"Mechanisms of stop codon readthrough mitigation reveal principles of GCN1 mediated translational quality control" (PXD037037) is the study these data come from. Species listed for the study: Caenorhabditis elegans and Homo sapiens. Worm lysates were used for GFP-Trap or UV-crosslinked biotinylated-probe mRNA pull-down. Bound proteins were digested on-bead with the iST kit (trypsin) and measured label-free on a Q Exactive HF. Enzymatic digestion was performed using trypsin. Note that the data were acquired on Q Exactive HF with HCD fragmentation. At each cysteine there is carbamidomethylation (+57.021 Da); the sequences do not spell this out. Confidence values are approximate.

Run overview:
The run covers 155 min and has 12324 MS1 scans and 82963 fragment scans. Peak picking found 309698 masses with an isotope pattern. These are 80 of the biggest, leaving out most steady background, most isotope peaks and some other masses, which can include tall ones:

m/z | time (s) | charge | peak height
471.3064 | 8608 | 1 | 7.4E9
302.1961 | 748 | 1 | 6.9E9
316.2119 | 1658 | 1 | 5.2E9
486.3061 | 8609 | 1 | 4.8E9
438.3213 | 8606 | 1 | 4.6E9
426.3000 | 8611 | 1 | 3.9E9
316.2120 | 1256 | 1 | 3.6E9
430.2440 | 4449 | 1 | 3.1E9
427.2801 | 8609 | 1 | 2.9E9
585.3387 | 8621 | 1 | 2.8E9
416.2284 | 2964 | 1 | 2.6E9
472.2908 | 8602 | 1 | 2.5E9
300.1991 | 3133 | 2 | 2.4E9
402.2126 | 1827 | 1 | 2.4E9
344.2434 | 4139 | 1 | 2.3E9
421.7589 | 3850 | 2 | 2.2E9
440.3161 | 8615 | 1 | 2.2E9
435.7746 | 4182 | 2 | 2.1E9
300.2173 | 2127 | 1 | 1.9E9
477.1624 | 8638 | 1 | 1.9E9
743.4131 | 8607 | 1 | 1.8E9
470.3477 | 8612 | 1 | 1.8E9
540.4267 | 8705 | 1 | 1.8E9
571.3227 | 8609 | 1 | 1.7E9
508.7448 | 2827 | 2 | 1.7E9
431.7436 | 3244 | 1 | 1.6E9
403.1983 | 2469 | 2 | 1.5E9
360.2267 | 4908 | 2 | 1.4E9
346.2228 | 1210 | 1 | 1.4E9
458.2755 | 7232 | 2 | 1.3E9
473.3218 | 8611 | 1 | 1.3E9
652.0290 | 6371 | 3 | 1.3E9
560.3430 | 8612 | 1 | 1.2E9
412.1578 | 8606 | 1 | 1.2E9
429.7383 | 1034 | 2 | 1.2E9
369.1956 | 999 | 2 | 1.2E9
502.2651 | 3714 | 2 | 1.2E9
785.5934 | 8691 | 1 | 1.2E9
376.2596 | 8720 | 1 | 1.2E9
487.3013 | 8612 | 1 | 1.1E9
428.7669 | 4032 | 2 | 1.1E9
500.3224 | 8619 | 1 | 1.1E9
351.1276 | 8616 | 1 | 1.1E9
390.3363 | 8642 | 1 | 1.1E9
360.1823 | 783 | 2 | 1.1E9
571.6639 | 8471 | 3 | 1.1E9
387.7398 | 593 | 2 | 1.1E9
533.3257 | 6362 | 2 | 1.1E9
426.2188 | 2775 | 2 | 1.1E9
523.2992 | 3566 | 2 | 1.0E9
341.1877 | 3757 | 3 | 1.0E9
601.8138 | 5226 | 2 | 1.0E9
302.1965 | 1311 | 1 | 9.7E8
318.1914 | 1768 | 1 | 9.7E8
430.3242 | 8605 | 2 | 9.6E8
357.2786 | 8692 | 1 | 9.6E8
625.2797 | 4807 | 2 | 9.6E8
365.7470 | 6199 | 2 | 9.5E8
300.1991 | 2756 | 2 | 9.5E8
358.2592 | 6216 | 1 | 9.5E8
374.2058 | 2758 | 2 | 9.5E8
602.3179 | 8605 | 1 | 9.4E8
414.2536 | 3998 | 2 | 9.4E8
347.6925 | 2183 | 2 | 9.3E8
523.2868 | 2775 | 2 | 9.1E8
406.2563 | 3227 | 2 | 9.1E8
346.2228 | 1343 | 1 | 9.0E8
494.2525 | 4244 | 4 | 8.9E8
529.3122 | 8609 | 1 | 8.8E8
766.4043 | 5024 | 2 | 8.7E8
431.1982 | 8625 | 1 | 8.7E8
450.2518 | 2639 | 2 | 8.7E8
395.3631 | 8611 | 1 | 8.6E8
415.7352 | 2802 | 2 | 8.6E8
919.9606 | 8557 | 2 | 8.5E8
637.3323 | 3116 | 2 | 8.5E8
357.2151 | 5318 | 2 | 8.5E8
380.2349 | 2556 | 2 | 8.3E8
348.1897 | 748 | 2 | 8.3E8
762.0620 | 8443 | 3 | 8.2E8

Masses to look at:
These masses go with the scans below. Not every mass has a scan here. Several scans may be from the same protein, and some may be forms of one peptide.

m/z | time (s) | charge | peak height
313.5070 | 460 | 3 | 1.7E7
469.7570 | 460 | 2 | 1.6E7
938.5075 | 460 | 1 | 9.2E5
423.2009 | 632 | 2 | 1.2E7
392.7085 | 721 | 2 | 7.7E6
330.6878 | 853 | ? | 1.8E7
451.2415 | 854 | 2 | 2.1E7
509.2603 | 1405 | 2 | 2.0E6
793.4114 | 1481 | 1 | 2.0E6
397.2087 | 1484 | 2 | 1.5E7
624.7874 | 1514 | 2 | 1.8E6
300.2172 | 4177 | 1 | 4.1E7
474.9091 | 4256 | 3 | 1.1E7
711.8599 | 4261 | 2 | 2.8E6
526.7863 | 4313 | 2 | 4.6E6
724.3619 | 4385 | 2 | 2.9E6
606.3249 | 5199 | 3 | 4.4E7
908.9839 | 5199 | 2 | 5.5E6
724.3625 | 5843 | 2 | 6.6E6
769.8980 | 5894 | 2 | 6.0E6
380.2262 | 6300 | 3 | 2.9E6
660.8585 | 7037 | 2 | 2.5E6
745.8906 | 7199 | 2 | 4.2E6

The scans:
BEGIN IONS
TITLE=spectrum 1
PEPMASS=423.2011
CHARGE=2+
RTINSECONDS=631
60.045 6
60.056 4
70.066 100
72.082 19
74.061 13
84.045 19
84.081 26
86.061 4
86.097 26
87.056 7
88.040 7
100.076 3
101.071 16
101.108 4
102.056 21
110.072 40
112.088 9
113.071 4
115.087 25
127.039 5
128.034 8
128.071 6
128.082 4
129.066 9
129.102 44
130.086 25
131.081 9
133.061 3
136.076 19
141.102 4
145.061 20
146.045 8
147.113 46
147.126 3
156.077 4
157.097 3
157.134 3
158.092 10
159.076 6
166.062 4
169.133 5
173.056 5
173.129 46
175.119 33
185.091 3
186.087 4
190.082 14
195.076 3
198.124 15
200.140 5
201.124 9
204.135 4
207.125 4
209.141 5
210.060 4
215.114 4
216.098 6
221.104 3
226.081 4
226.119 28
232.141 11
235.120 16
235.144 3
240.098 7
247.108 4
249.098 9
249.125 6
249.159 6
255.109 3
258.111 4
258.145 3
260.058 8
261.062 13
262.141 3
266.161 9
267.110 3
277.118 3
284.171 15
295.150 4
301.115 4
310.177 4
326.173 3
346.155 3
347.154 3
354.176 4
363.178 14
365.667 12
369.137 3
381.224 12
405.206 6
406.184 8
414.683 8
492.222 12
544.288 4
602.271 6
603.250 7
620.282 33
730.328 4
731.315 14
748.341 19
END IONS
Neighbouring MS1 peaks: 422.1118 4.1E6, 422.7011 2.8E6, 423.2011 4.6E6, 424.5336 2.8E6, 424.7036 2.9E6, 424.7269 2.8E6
Peak annotations: y1 175.119, y2 232.141, y3 363.178, y4 492.222, y5 620.282, y6 748.341, b2 226.119, b3 354.176, y1-NH3 158.092, y2-NH3 215.114, y3-NH3 346.155, y5-H2O 602.271, y5-NH3 603.250, y6-H2O 730.328, y6-NH3 731.315, y6-H2O²⁺ 365.667, a2 198.124, precursor-NH3²⁺ 414.683, immonium P 70.066, immonium E-H2O 84.045, immonium Q 101.071, immonium E 102.056, immonium R-NH3 112.088
Ranked matches:
  PQQEMGR	confident
Protein: Rab GDP dissociation inhibitor (gdi-1, Q2V4S2)

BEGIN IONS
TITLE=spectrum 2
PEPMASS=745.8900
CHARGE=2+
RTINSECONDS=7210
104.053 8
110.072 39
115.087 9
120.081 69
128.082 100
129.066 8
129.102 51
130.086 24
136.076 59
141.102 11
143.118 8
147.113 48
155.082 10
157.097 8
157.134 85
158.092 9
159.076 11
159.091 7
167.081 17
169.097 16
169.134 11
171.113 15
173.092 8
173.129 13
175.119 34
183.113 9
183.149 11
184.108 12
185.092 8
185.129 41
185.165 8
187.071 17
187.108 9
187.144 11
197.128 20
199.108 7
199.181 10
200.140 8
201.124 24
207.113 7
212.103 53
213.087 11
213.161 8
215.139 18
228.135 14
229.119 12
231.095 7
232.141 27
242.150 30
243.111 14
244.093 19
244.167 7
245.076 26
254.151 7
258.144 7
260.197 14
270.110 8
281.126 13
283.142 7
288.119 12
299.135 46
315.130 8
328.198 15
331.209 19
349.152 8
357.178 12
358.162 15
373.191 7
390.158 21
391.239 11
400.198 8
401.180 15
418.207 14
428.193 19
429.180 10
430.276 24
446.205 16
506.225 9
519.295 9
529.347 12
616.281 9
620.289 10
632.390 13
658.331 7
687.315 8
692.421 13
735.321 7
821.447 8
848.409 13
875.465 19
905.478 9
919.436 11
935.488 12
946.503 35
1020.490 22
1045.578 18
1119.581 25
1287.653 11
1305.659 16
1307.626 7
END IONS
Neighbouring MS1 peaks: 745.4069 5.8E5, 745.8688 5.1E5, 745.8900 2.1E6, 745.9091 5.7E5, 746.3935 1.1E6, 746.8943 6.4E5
Peak annotations: y1 147.113, y2 260.197, y3 391.239, y4 519.295, y8 875.465, y9 946.503, y10 1045.578, b2 212.103, b3 299.135, b4 446.205, y1-H2O 129.102, y1-NH3 130.086, b3-H2O 281.126, b4-H2O 428.193, b4-NH3 429.180, a2 184.108, a4 418.207, int(VAG) 228.135, int(GAD) 244.093, int(AGAD) 315.130, int(NSF) 349.152, int(DIQ) 357.178, int(IQM) 373.191, immonium M 104.053, immonium F 120.081
Ranked matches:
  PNSFVAGADIQMIK	confident
Protein: Trifunctional enzyme subunit alpha, mitochondrial (ech-1.2, Q9GYT0)

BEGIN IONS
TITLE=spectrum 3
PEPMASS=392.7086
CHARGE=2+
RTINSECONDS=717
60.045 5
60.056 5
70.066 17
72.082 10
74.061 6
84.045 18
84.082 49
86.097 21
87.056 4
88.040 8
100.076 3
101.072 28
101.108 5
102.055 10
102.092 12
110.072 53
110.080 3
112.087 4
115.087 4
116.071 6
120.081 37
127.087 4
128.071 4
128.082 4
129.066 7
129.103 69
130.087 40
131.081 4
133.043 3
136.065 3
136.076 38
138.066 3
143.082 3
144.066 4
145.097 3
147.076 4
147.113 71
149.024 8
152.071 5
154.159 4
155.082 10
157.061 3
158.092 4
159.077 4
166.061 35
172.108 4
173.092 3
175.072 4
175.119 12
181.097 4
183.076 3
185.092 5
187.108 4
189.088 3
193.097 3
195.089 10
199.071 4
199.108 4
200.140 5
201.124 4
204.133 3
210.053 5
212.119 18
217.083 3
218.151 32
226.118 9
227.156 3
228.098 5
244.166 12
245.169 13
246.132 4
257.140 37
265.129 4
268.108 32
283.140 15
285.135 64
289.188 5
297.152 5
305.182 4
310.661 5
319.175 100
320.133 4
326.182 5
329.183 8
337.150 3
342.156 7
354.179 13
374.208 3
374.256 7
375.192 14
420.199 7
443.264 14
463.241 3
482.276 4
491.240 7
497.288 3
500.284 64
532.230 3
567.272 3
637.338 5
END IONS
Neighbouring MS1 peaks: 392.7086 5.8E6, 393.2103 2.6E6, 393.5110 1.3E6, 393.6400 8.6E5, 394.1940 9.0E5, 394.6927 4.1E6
Peak annotations: y1 147.113, y2 218.151, y4 443.264, y5 500.284, y6 637.338, y6²⁺ 319.175, b2 285.135, b3 342.156, b5 567.272, y1-H2O 129.103, y1-NH3 130.087, y2-H2O 200.140, y2-NH3 201.124, y3-NH3 329.183, y6-NH3²⁺ 310.661, a2 257.140, int(GP-CO) 127.087, int(GP) 155.082, int(HG) 195.089, int(PQ) 226.118, int(GPQ) 283.140, int(GPQA) 354.179, int(HGPQ) 420.199, immonium P 70.066, immonium Q-NH3 84.045, immonium K-NH3 84.082, immonium Q 101.072, immonium K 101.108, immonium H 110.072, immonium F 120.081
Ranked matches:
  FHGPQAK	probable
Protein: Rab GDP dissociation inhibitor (gdi-1, Q2V4S2)

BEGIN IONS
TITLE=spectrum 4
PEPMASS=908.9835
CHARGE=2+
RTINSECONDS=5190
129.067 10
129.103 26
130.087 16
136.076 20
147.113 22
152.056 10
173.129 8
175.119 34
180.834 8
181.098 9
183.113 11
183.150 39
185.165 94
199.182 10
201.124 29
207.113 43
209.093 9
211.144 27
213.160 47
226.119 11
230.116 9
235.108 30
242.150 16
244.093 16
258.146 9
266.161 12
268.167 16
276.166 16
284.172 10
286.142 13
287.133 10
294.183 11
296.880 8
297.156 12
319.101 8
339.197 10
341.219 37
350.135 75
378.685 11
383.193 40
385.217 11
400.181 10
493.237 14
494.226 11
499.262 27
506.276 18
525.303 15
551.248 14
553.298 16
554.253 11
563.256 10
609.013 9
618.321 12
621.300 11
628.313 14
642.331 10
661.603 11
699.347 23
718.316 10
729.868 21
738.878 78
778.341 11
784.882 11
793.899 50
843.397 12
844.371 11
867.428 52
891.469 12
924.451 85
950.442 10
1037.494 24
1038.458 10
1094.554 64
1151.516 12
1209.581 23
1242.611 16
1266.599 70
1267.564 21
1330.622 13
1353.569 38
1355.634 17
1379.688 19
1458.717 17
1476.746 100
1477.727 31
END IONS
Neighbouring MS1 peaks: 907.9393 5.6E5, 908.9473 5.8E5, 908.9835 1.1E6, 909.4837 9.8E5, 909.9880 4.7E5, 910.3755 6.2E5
Peak annotations: y1 147.113, y2 284.172, y3 385.217, y4 499.262, y5 628.313, y6 699.347, y8 867.428, y9 924.451, y11 1094.554, y12 1209.581, y13 1266.599, y14 1379.688, y15 1476.746, y15²⁺ 738.878, b2 213.160, b3 341.219, y1-H2O 129.103, y1-NH3 130.087, y2-H2O 266.161, y15-H2O 1458.717, y15-H2O²⁺ 729.868, y16-H2O²⁺ 793.899, a2 185.165, int(PL-CO) 183.150, int(PL) 211.144, int(QP) 226.119, int(IQ) 242.150, int(EN) 244.093, int(PLG) 268.167, int(LGD) 286.142, int(GPAA) 297.156, int(PLGD) 383.193, int(PLGDGL) 553.298
Ranked matches:
  VIQPLGDGLGPAAENTHK	confident
Protein: Trifunctional enzyme subunit alpha, mitochondrial (ech-1.2, Q9GYT0)

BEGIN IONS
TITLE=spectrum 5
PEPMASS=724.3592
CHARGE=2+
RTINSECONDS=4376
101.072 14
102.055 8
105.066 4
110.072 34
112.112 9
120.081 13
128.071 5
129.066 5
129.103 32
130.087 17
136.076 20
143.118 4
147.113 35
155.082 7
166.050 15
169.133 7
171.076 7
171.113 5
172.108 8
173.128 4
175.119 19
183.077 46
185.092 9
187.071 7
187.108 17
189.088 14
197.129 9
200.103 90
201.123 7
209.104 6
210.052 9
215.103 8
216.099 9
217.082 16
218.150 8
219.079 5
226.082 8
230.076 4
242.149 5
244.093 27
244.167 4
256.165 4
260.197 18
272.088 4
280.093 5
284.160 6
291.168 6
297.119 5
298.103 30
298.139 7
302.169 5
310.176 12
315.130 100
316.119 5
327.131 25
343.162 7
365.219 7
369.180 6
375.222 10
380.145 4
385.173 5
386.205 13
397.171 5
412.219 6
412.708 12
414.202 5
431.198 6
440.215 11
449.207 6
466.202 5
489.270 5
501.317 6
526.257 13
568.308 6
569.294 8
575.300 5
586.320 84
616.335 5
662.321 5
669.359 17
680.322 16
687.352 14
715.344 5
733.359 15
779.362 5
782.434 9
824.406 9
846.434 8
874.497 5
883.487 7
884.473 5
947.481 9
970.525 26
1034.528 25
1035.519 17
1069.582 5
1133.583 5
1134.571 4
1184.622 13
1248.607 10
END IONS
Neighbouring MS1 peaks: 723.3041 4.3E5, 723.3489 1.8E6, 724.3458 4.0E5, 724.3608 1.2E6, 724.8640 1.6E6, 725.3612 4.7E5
Peak annotations: y1 147.113, y2 260.197, y3 375.222, y4 489.270, y5 586.320, y6 733.359, y7 846.434, y8 947.481, y9 1034.528, y10 1133.583, y11 1248.607, b2 200.103, b3 315.130, b4 414.202, y1-H2O 129.103, y1-NH3 130.087, y5-H2O 568.308, y5-NH3 569.294, y6-CH4SO 669.359, y8-CH4SO 883.487, y9-CH4SO 970.525, y11-CH4SO 1184.622, y12-NH3²⁺ 680.322, b2-NH3 183.077, b3-H2O 297.119, b3-NH3 298.103, b4-NH3 397.171, a2 172.108, a4 386.205, precursor-H2O²⁺ 715.344, int(ST-H2O) 171.076, int(VS) 187.108, int(ST) 189.088, int(DV) 215.103, int(QD-CO) 216.099, int(ND) 230.076, int(QD) 244.093, int(STL-H2O) 284.160, int(STL) 302.169, int(PND) 327.131, int(QDV) 343.162, int(PNDL) 440.215, int(STLM[Oxidation]) 449.207, immonium Q 101.072
Ranked matches:
  AQDVSTLM[Oxidation]PNDLK	confident
Protein: Troponin T (tnt-2, Q7Z072)

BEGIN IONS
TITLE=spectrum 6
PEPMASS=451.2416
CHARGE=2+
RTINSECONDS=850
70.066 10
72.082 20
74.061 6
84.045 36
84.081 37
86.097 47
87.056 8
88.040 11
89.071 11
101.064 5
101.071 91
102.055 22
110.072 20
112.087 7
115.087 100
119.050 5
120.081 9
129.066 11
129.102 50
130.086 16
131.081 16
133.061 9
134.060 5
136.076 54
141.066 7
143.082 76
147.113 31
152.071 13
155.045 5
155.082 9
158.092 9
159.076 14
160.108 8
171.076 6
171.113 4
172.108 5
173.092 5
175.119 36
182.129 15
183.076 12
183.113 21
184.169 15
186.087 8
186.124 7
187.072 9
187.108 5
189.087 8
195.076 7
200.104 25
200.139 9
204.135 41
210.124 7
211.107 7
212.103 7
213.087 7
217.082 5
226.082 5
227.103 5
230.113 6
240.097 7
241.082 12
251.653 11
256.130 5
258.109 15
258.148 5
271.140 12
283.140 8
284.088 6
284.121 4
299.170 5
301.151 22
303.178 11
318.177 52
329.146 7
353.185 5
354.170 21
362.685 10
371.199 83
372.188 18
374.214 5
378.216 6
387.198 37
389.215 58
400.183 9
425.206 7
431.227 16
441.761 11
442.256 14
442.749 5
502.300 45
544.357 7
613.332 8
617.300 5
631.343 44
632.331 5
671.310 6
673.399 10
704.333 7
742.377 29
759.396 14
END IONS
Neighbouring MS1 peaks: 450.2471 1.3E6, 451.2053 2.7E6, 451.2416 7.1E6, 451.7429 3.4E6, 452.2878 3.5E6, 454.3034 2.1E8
Peak annotations: y1 147.113, y2 204.135, y3 318.177, y4 389.215, y5 502.300, y5²⁺ 251.653, y6 631.343, y7 759.396, b2 143.082, b3 271.140, b4 400.183, y1-H2O 129.102, y1-NH3 130.086, y2-H2O 186.124, y2-NH3 187.108, y3-NH3 301.151, y4-NH3 372.188, y6-H2O 613.332, y7-NH3 742.377, y7-H2O²⁺ 371.199, a2 115.087, int(AN-CO) 158.092, int(AQ-CO) 172.108, int(AN) 186.087, int(AQ) 200.104, int(QE-CO) 230.113, int(QE-H2O) 240.097, int(QE) 258.109, int(LAN) 299.170, int(AQE) 329.146, immonium E-H2O 84.045, immonium K-NH3 84.081, immonium L/I 86.097, immonium N 87.056, immonium Q 101.071, immonium E 102.055
Ranked matches:
  AAQELANGK	confident
Protein: Trifunctional enzyme subunit alpha, mitochondrial (ech-1.2, Q9GYT0)

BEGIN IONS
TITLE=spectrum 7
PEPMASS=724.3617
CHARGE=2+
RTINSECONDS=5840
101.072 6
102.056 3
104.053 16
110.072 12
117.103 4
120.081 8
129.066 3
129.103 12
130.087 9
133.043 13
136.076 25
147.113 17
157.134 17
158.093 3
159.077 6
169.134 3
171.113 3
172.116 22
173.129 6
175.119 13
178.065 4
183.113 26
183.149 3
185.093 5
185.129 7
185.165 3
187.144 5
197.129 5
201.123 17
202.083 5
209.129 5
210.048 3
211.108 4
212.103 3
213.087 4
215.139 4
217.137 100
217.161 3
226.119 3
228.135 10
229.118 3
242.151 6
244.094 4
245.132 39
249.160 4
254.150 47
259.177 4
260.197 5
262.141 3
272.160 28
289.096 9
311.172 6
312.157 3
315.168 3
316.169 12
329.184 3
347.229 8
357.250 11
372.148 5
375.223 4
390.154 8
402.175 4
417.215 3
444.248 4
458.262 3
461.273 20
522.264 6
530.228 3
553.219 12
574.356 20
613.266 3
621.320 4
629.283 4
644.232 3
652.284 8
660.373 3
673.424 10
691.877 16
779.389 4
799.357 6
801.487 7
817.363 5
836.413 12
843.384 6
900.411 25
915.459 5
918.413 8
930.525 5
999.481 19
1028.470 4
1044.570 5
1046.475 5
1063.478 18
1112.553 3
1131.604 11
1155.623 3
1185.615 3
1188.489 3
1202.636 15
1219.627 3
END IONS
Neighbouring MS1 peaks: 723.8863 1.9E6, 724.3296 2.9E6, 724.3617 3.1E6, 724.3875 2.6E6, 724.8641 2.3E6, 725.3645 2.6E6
Peak annotations: y1 147.113, y2 262.141, y3 375.223, y4 522.264, y7 843.384, y8 900.411, y9 1063.478, b2 201.123, b3 272.160, y1-H2O 129.103, y1-NH3 130.087, y4-CH4SO 458.262, y7-CH4SO 779.389, y8-CH4SO 836.413, y9-CH4SO 999.481, b2-H2O 183.113, b3-H2O 254.150, a2 173.129, immonium M 104.053, immonium Y 136.076
Ranked matches:
  LSAIYGGTYM[Oxidation]LDK	confident
Protein: Rab GDP dissociation inhibitor (gdi-1, Q2V4S2)

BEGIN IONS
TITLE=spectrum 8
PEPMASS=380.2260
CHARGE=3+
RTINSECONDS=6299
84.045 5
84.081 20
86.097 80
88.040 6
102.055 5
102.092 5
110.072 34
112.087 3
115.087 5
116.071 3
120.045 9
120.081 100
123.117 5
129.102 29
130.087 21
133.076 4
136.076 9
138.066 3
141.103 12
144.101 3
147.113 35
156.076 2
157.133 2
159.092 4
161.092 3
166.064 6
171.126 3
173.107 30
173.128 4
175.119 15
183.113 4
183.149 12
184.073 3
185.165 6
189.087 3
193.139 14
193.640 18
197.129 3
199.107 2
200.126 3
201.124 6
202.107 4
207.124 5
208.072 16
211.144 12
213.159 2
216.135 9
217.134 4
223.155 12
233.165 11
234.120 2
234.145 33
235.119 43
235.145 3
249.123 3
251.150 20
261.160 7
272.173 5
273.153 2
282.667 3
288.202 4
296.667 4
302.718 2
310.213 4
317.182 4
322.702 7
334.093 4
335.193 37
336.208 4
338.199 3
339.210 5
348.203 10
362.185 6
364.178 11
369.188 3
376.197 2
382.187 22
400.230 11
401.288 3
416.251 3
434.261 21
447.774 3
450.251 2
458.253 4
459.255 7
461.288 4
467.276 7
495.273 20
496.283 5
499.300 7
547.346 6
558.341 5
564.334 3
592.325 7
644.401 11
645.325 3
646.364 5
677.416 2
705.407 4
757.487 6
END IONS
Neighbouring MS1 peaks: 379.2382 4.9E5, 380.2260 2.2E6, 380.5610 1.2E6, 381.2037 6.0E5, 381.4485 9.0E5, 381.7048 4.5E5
Peak annotations: y1 147.113, y2 234.145, y3 335.193, y4 434.261, y5 547.346, y6 644.401, y6²⁺ 322.702, y7 757.487, y8²⁺ 447.774, b3 382.187, b4 495.273, b5 592.325, b5²⁺ 296.667, b6 705.407, y1-H2O 129.102, y1-NH3 130.087, y2-H2O 216.135, y3-H2O 317.182, y3-H2O²⁺ 159.092, y4-H2O 416.251, b3-H2O 364.178, a2 217.134, a4 467.276, a5 564.334, a6 677.416, int(TS-CO) 161.092, int(VT-CO) 173.128, int(VT-H2O) 183.113, int(LP-CO) 183.149, int(LV-CO) 185.165, int(TS) 189.087, int(VT) 201.124, int(PH-CO) 207.124, int(LP) 211.144, int(LV) 213.159, int(HL-CO) 223.155, int(PH) 235.119, int(HL) 251.150, int(PLV) 310.213, int(PHL) 348.203, int(HLPL) 461.288, int(PHLPL) 558.341, immonium K-NH3 84.081, immonium L/I 86.097, immonium H 110.072, immonium F 120.081
Ranked matches:
  FPHLPLVTSK	confident
Protein: Nuclear RNAi defective-3 protein (nrde-3, Q21691)

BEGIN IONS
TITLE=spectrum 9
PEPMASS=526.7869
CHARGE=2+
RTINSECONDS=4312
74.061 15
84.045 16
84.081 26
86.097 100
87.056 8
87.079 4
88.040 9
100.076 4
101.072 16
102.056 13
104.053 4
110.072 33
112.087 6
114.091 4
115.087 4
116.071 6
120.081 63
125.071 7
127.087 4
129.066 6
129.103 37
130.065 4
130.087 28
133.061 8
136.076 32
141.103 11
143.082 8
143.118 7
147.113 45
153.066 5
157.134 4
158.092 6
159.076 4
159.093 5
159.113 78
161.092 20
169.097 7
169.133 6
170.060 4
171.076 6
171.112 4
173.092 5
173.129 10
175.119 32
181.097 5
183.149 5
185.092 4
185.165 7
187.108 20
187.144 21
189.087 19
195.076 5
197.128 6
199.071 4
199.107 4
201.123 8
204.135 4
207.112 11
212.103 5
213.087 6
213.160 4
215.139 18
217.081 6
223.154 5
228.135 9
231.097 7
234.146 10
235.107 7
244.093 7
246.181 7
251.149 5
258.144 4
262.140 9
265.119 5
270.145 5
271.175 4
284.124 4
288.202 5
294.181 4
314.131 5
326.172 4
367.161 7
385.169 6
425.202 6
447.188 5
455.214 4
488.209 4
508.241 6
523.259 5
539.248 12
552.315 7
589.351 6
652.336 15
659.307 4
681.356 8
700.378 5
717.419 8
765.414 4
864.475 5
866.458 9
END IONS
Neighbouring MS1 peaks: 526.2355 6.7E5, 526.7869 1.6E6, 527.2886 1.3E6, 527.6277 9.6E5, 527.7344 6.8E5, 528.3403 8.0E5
Peak annotations: y1 147.113, y2 262.140, y3 425.202, y4 539.248, y5 652.336, y6 765.414, y7 866.458, b2 187.108, y1-H2O 129.103, y1-NH3 130.087, b2-H2O 169.097, b3-H2O 270.145, a2 159.113, immonium T 74.061, immonium K-NH3 84.081, immonium L/I 86.097, immonium N 87.056, immonium D 88.040, immonium Y 136.076
Ranked matches:
  SVTIINYDK	confident
Protein: Nuclear RNAi defective-3 protein (nrde-3, Q21691)

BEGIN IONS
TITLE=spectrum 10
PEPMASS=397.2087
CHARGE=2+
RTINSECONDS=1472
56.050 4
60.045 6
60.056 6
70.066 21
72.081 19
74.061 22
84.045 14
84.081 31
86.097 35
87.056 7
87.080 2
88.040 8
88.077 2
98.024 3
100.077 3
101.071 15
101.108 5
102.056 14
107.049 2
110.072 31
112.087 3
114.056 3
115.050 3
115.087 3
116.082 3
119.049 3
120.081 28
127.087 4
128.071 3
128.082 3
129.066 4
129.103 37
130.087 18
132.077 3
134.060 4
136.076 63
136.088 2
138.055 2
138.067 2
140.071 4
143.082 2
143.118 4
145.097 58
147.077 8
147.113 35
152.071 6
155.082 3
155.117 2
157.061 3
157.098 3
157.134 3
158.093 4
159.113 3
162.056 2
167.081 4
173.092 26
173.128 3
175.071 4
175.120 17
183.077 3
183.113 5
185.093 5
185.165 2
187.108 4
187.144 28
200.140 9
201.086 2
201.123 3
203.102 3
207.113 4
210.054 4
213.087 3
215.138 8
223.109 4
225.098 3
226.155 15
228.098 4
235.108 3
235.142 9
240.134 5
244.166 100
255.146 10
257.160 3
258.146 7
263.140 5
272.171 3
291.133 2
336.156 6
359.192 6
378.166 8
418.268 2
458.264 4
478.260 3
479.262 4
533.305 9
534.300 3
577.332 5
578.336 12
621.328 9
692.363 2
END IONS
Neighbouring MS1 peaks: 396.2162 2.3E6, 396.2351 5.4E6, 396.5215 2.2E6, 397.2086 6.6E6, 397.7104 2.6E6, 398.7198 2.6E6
Peak annotations: y1 147.113, y2 244.166, y3 359.192, y4 458.264, y5 621.328, y6 692.363, b2 173.092, b3 336.156, y1-H2O 129.103, y1-NH3 130.087, y2-H2O 226.155, b2-H2O 155.082, a1 74.061, a2 145.097, int(DP-CO) 185.093, int(AY-CO) 207.113, int(DP) 213.087, int(AY) 235.108, int(YV-CO) 235.142, int(YV) 263.140, int(YVD) 378.166, immonium P 70.066, immonium V 72.081, immonium K-NH3 84.081, immonium D 88.040, immonium K 101.108, immonium Y 136.076
Ranked matches:
  TAYVDPK	confident
Protein: Trifunctional enzyme subunit alpha, mitochondrial (ech-1.2, Q9GYT0)

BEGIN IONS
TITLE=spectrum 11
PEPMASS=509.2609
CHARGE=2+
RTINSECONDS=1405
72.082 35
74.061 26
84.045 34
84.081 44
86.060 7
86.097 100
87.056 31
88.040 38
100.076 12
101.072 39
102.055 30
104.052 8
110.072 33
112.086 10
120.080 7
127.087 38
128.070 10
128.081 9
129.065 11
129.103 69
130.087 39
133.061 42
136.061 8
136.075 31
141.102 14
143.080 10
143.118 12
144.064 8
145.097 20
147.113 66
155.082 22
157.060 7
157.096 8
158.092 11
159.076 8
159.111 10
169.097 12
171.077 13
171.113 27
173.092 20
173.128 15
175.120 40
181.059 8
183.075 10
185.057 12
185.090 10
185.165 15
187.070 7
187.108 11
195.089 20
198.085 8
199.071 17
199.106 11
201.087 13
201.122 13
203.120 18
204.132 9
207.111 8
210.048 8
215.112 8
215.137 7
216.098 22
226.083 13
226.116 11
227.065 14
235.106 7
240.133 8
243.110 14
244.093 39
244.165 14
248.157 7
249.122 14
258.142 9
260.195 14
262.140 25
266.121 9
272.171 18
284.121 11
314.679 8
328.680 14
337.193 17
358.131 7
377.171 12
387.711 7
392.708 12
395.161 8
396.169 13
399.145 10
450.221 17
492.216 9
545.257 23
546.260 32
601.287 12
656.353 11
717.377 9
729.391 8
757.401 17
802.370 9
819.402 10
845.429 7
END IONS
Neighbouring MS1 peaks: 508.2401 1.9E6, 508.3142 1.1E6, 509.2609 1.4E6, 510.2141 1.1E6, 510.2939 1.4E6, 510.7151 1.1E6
Peak annotations: y1 133.061, y6 656.353, y6²⁺ 328.680, y7 819.402, b2 199.106, b7 757.401, y2-H2O 243.110, y2-NH3 244.093, y7-NH3 802.370, y8-NH3²⁺ 450.221, a1 74.061, a2 171.113, immonium Q-NH3 84.045, immonium N 87.056, immonium Q 101.072, immonium R-NH3 112.086, immonium Y 136.075
Ranked matches:
  TPYRAPAQN	unlikely
Protein: FIP (Fungus-Induced Protein) Related (CELE_ZK813.3, Q23604), if the peptide is right

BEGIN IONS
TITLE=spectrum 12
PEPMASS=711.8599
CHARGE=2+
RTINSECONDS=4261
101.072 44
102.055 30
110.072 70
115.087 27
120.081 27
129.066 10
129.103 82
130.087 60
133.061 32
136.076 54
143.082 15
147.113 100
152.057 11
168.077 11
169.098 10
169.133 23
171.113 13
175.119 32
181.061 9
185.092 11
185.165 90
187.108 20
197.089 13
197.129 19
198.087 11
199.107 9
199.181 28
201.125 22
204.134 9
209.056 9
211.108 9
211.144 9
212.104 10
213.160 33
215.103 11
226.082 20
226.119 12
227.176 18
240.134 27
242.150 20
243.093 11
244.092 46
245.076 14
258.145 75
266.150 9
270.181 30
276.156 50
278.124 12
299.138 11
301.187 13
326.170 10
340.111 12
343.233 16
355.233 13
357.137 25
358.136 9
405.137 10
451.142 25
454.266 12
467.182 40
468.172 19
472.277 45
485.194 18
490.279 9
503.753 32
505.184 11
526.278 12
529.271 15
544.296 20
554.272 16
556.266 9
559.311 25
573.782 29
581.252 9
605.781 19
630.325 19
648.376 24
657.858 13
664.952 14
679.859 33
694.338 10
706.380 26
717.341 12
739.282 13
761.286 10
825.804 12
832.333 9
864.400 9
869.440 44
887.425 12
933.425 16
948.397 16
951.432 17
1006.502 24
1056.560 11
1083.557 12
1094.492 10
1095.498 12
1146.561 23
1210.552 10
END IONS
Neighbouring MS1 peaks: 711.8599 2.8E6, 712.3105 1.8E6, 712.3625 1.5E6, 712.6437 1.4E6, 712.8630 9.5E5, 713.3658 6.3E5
Peak annotations: y1 147.113, y2 276.156, y4 472.277, y5 559.311, y6 706.380, y7 869.440, y8 1006.502, y8²⁺ 503.753, y10 1210.552, y10²⁺ 605.781, b2 213.160, b3 270.181, b5 554.272, b6 717.341, b7 864.400, b8 951.432, y1-H2O 129.103, y1-NH3 130.087, y2-H2O 258.145, y4-H2O 454.266, y10-CH4SO 1146.561, y10-CH4SO²⁺ 573.782, b5-CH4SO 490.279, b8-H2O 933.425, b10-CH4SO 1083.557, a2 185.165, a5 526.278, precursor-CH4SO²⁺ 679.859, int(PV-CO) 169.133, int(IG) 171.113, int(SP) 185.092, int(PV) 197.129, int(PVE) 326.170, int(GM[Oxidation]HY) 505.184, immonium E 102.055, immonium H 110.072, immonium F 120.081, immonium Y 136.076
Ranked matches:
  VIGM[Oxidation]HYFSPVEK	confident
Protein: Trifunctional enzyme subunit alpha, mitochondrial (ech-1.2, Q9GYT0)

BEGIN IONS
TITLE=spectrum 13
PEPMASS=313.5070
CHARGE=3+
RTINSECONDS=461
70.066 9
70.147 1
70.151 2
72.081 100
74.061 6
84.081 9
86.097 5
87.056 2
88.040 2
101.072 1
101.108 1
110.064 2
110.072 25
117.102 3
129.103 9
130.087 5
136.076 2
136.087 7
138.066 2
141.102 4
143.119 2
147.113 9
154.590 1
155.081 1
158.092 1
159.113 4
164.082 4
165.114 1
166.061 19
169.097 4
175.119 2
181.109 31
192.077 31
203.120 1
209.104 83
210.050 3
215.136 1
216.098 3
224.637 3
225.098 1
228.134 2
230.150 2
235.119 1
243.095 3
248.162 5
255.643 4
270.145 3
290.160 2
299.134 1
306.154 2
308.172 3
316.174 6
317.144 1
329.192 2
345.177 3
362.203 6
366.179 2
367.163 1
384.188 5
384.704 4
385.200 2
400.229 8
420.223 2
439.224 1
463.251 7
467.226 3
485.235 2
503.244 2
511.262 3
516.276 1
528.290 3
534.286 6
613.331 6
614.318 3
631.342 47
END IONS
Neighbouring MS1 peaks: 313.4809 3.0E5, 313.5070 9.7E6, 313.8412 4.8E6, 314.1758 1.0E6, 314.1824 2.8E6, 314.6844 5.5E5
Peak annotations: y1 147.113, y1²⁺ 74.061, y2 248.162, y3 362.203, y4 463.251, y5 534.286, y6 631.342, y6²⁺ 316.174, y7²⁺ 384.704, y8²⁺ 420.223, b3 308.172, b3²⁺ 154.590, y1-H2O 129.103, y1-NH3 130.087, y2-H2O 230.150, y3-NH3 345.177, y5-H2O 516.276, y6-H2O 613.331, y6-NH3 614.318, b3-H2O 290.160, a2 143.119, int(PA-CO) 141.102, int(PA) 169.097, int(AH-CO) 181.109, int(AH) 209.104, int(TN) 216.098, int(HP) 235.119, int(PAT) 270.145, int(TNT-H2O) 299.134, int(AHP) 306.154, int(TNT) 317.144, int(PATN) 384.188, int(PATNT) 485.235, immonium P 70.066, immonium V 72.081, immonium K-NH3 84.081, immonium N 87.056, immonium K 101.108, immonium H 110.072
Ranked matches:
  VAHPATNTK	confident

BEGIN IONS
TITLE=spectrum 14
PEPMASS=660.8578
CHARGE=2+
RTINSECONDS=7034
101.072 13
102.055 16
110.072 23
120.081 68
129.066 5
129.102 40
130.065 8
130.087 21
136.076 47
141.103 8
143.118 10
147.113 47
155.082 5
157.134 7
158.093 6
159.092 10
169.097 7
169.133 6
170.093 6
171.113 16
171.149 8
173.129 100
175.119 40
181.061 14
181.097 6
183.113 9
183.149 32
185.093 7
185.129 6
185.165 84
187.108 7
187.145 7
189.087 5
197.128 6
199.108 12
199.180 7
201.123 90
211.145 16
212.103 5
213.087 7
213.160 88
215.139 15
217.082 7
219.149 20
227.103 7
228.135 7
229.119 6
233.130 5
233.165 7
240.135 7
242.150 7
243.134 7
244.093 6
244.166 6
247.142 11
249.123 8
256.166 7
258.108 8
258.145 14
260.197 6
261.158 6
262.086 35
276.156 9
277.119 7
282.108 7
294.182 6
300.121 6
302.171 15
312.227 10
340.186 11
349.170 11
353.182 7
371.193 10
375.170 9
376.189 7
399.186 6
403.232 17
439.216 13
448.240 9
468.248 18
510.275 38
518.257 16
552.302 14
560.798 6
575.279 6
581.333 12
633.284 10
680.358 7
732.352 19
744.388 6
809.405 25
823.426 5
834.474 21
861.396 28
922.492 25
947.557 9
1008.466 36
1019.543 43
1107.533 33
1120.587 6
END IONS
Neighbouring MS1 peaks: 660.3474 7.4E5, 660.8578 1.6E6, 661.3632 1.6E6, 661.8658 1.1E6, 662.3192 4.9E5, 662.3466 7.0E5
Peak annotations: y1 147.113, y2 276.156, y3 439.216, y4 552.302, y5 680.358, y6 809.405, y7 922.492, y8 1019.543, y8²⁺ 510.275, y9 1120.587, y9²⁺ 560.798, b2 201.123, b3 302.171, y1-H2O 129.102, y1-NH3 130.087, y2-H2O 258.145, b2-H2O 183.113, a2 173.129, int(PLE) 340.186, int(LEQ-H2O) 353.182, int(LEQ) 371.193, int(PLEQ) 468.248, int(PLEQL) 581.333, int(PLEQLY) 744.388, immonium Q 101.072, immonium E 102.055, immonium Y 136.076
Ranked matches:
  SLTPLEQLYEK	confident
Protein: Rab GDP dissociation inhibitor (gdi-1, Q2V4S2)

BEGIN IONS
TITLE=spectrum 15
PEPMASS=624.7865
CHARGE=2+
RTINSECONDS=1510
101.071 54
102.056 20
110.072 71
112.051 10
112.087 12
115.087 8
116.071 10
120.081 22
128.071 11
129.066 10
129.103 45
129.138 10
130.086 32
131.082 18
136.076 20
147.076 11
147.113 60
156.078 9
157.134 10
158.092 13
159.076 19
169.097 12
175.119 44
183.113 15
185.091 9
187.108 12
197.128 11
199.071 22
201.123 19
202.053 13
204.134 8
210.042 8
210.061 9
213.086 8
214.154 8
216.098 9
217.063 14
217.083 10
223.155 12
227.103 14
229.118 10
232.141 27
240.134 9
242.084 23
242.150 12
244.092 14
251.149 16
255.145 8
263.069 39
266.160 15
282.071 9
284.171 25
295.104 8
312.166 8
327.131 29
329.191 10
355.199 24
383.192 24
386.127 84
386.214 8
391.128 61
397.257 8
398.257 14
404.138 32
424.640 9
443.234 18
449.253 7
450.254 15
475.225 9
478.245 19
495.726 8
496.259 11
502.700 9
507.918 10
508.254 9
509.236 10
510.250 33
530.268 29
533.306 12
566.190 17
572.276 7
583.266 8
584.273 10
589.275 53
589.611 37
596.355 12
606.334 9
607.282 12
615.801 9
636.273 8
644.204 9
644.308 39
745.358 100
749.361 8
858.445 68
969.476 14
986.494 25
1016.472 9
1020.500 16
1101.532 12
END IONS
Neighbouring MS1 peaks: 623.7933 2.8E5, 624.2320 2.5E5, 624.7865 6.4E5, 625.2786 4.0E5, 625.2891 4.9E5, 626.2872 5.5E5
Peak annotations: y1 175.119, y3 329.191, y4 386.214, y5 443.234, y6 530.268, y7 644.308, y8 745.358, y9 858.445, y10 986.494, y11 1101.532, b2 263.069, b3 391.128, y1-NH3 158.092, y2-NH3 255.145, y3-NH3 312.166, y10-NH3 969.476, b2-CH4SO 199.071, b3-CH4SO 327.131, immonium Q 101.071, immonium R-NH3 112.087
Ranked matches:
  M[Oxidation]DQLTNSGGGPR	confident
Protein: Nuclear RNAi defective-3 protein (nrde-3, Q21691)

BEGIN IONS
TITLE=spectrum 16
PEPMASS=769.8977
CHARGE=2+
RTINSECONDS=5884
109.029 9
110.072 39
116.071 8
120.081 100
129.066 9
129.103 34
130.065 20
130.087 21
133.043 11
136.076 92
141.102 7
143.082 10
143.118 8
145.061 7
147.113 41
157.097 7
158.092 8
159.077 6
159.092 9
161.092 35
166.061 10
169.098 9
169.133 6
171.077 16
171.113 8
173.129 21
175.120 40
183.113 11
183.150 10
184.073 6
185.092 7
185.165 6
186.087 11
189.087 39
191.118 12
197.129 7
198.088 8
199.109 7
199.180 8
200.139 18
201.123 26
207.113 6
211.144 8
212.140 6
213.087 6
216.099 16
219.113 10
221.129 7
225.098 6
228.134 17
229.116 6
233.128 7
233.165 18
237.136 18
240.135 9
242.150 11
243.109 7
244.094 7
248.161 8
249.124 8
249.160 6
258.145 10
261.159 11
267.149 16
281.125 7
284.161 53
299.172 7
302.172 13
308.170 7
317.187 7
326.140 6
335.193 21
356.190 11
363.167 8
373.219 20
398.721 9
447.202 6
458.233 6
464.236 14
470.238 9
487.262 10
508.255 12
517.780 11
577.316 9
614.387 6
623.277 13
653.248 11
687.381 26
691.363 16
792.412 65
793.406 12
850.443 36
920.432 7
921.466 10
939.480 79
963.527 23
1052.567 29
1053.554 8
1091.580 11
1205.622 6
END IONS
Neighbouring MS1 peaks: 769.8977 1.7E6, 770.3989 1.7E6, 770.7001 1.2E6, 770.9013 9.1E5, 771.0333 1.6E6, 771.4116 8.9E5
Peak annotations: y1 175.120, y3 373.219, y4 487.262, y6 687.381, y7 850.443, y8 963.527, y9 1091.580, y10 1205.622, b2 219.113, b4 447.202, y1-NH3 158.092, y3-NH3 356.190, y4-NH3 470.238, y6-H2O²⁺ 335.193, b8-H2O 920.432, a2 191.118, immonium F 120.081, immonium Y 136.076
Ranked matches:
  FANNQLYSLNPTR as its M+1 isotope	confident
Protein: Nuclear RNAi defective-3 protein (nrde-3, Q21691)

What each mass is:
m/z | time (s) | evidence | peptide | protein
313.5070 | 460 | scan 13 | VAHPATNTK | -
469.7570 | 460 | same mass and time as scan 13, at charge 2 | VAHPATNTK | -
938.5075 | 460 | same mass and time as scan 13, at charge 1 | VAHPATNTK | -
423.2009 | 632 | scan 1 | PQQEMGR | gdi-1
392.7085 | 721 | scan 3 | FHGPQAK | gdi-1
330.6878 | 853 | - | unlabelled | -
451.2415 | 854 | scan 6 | AAQELANGK | ech-1.2
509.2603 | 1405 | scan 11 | TPYRAPAQN (only a guess) | FIP (Fungus-Induced Protein) Related (Q23604), if the peptide is right
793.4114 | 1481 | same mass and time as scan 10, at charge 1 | TAYVDPK | ech-1.2
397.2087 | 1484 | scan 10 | TAYVDPK | ech-1.2
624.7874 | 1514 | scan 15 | M[Oxidation]DQLTNSGGGPR | nrde-3
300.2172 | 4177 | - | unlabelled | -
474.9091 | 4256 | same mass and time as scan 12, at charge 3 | VIGM[Oxidation]HYFSPVEK | ech-1.2
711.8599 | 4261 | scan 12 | VIGM[Oxidation]HYFSPVEK | ech-1.2
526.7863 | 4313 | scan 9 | SVTIINYDK | nrde-3
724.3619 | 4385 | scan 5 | AQDVSTLM[Oxidation]PNDLK | tnt-2
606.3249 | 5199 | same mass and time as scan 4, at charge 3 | VIQPLGDGLGPAAENTHK | ech-1.2
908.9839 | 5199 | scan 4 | VIQPLGDGLGPAAENTHK | ech-1.2
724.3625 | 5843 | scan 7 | LSAIYGGTYM[Oxidation]LDK | gdi-1
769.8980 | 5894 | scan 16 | FANNQLYSLNPTR as its M+1 isotope | nrde-3
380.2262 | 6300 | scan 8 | FPHLPLVTSK | nrde-3
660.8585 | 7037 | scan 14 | SLTPLEQLYEK | gdi-1
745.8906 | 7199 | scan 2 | PNSFVAGADIQMIK | ech-1.2

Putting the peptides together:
- Scans 1, 3, 7 and 14: 4 peptides of Rab GDP dissociation inhibitor (gdi-1, Q2V4S2). These scans cover residues 45-69 and 242-254 of its 459 residues.
- Scans 2, 4, 6, 10 and 12: 5 peptides of Trifunctional enzyme subunit alpha, mitochondrial (ech-1.2, Q9GYT0). These scans cover residues 113-126, 239-256, 265-273, 329-335 and 511-522 of its 781 residues.
- Scans 8, 9, 15 and 16: 4 peptides of Nuclear RNAi defective-3 protein (nrde-3, Q21691). These scans cover residues 341-352, 474-483, 578-590 and 608-616 of its 1057 residues.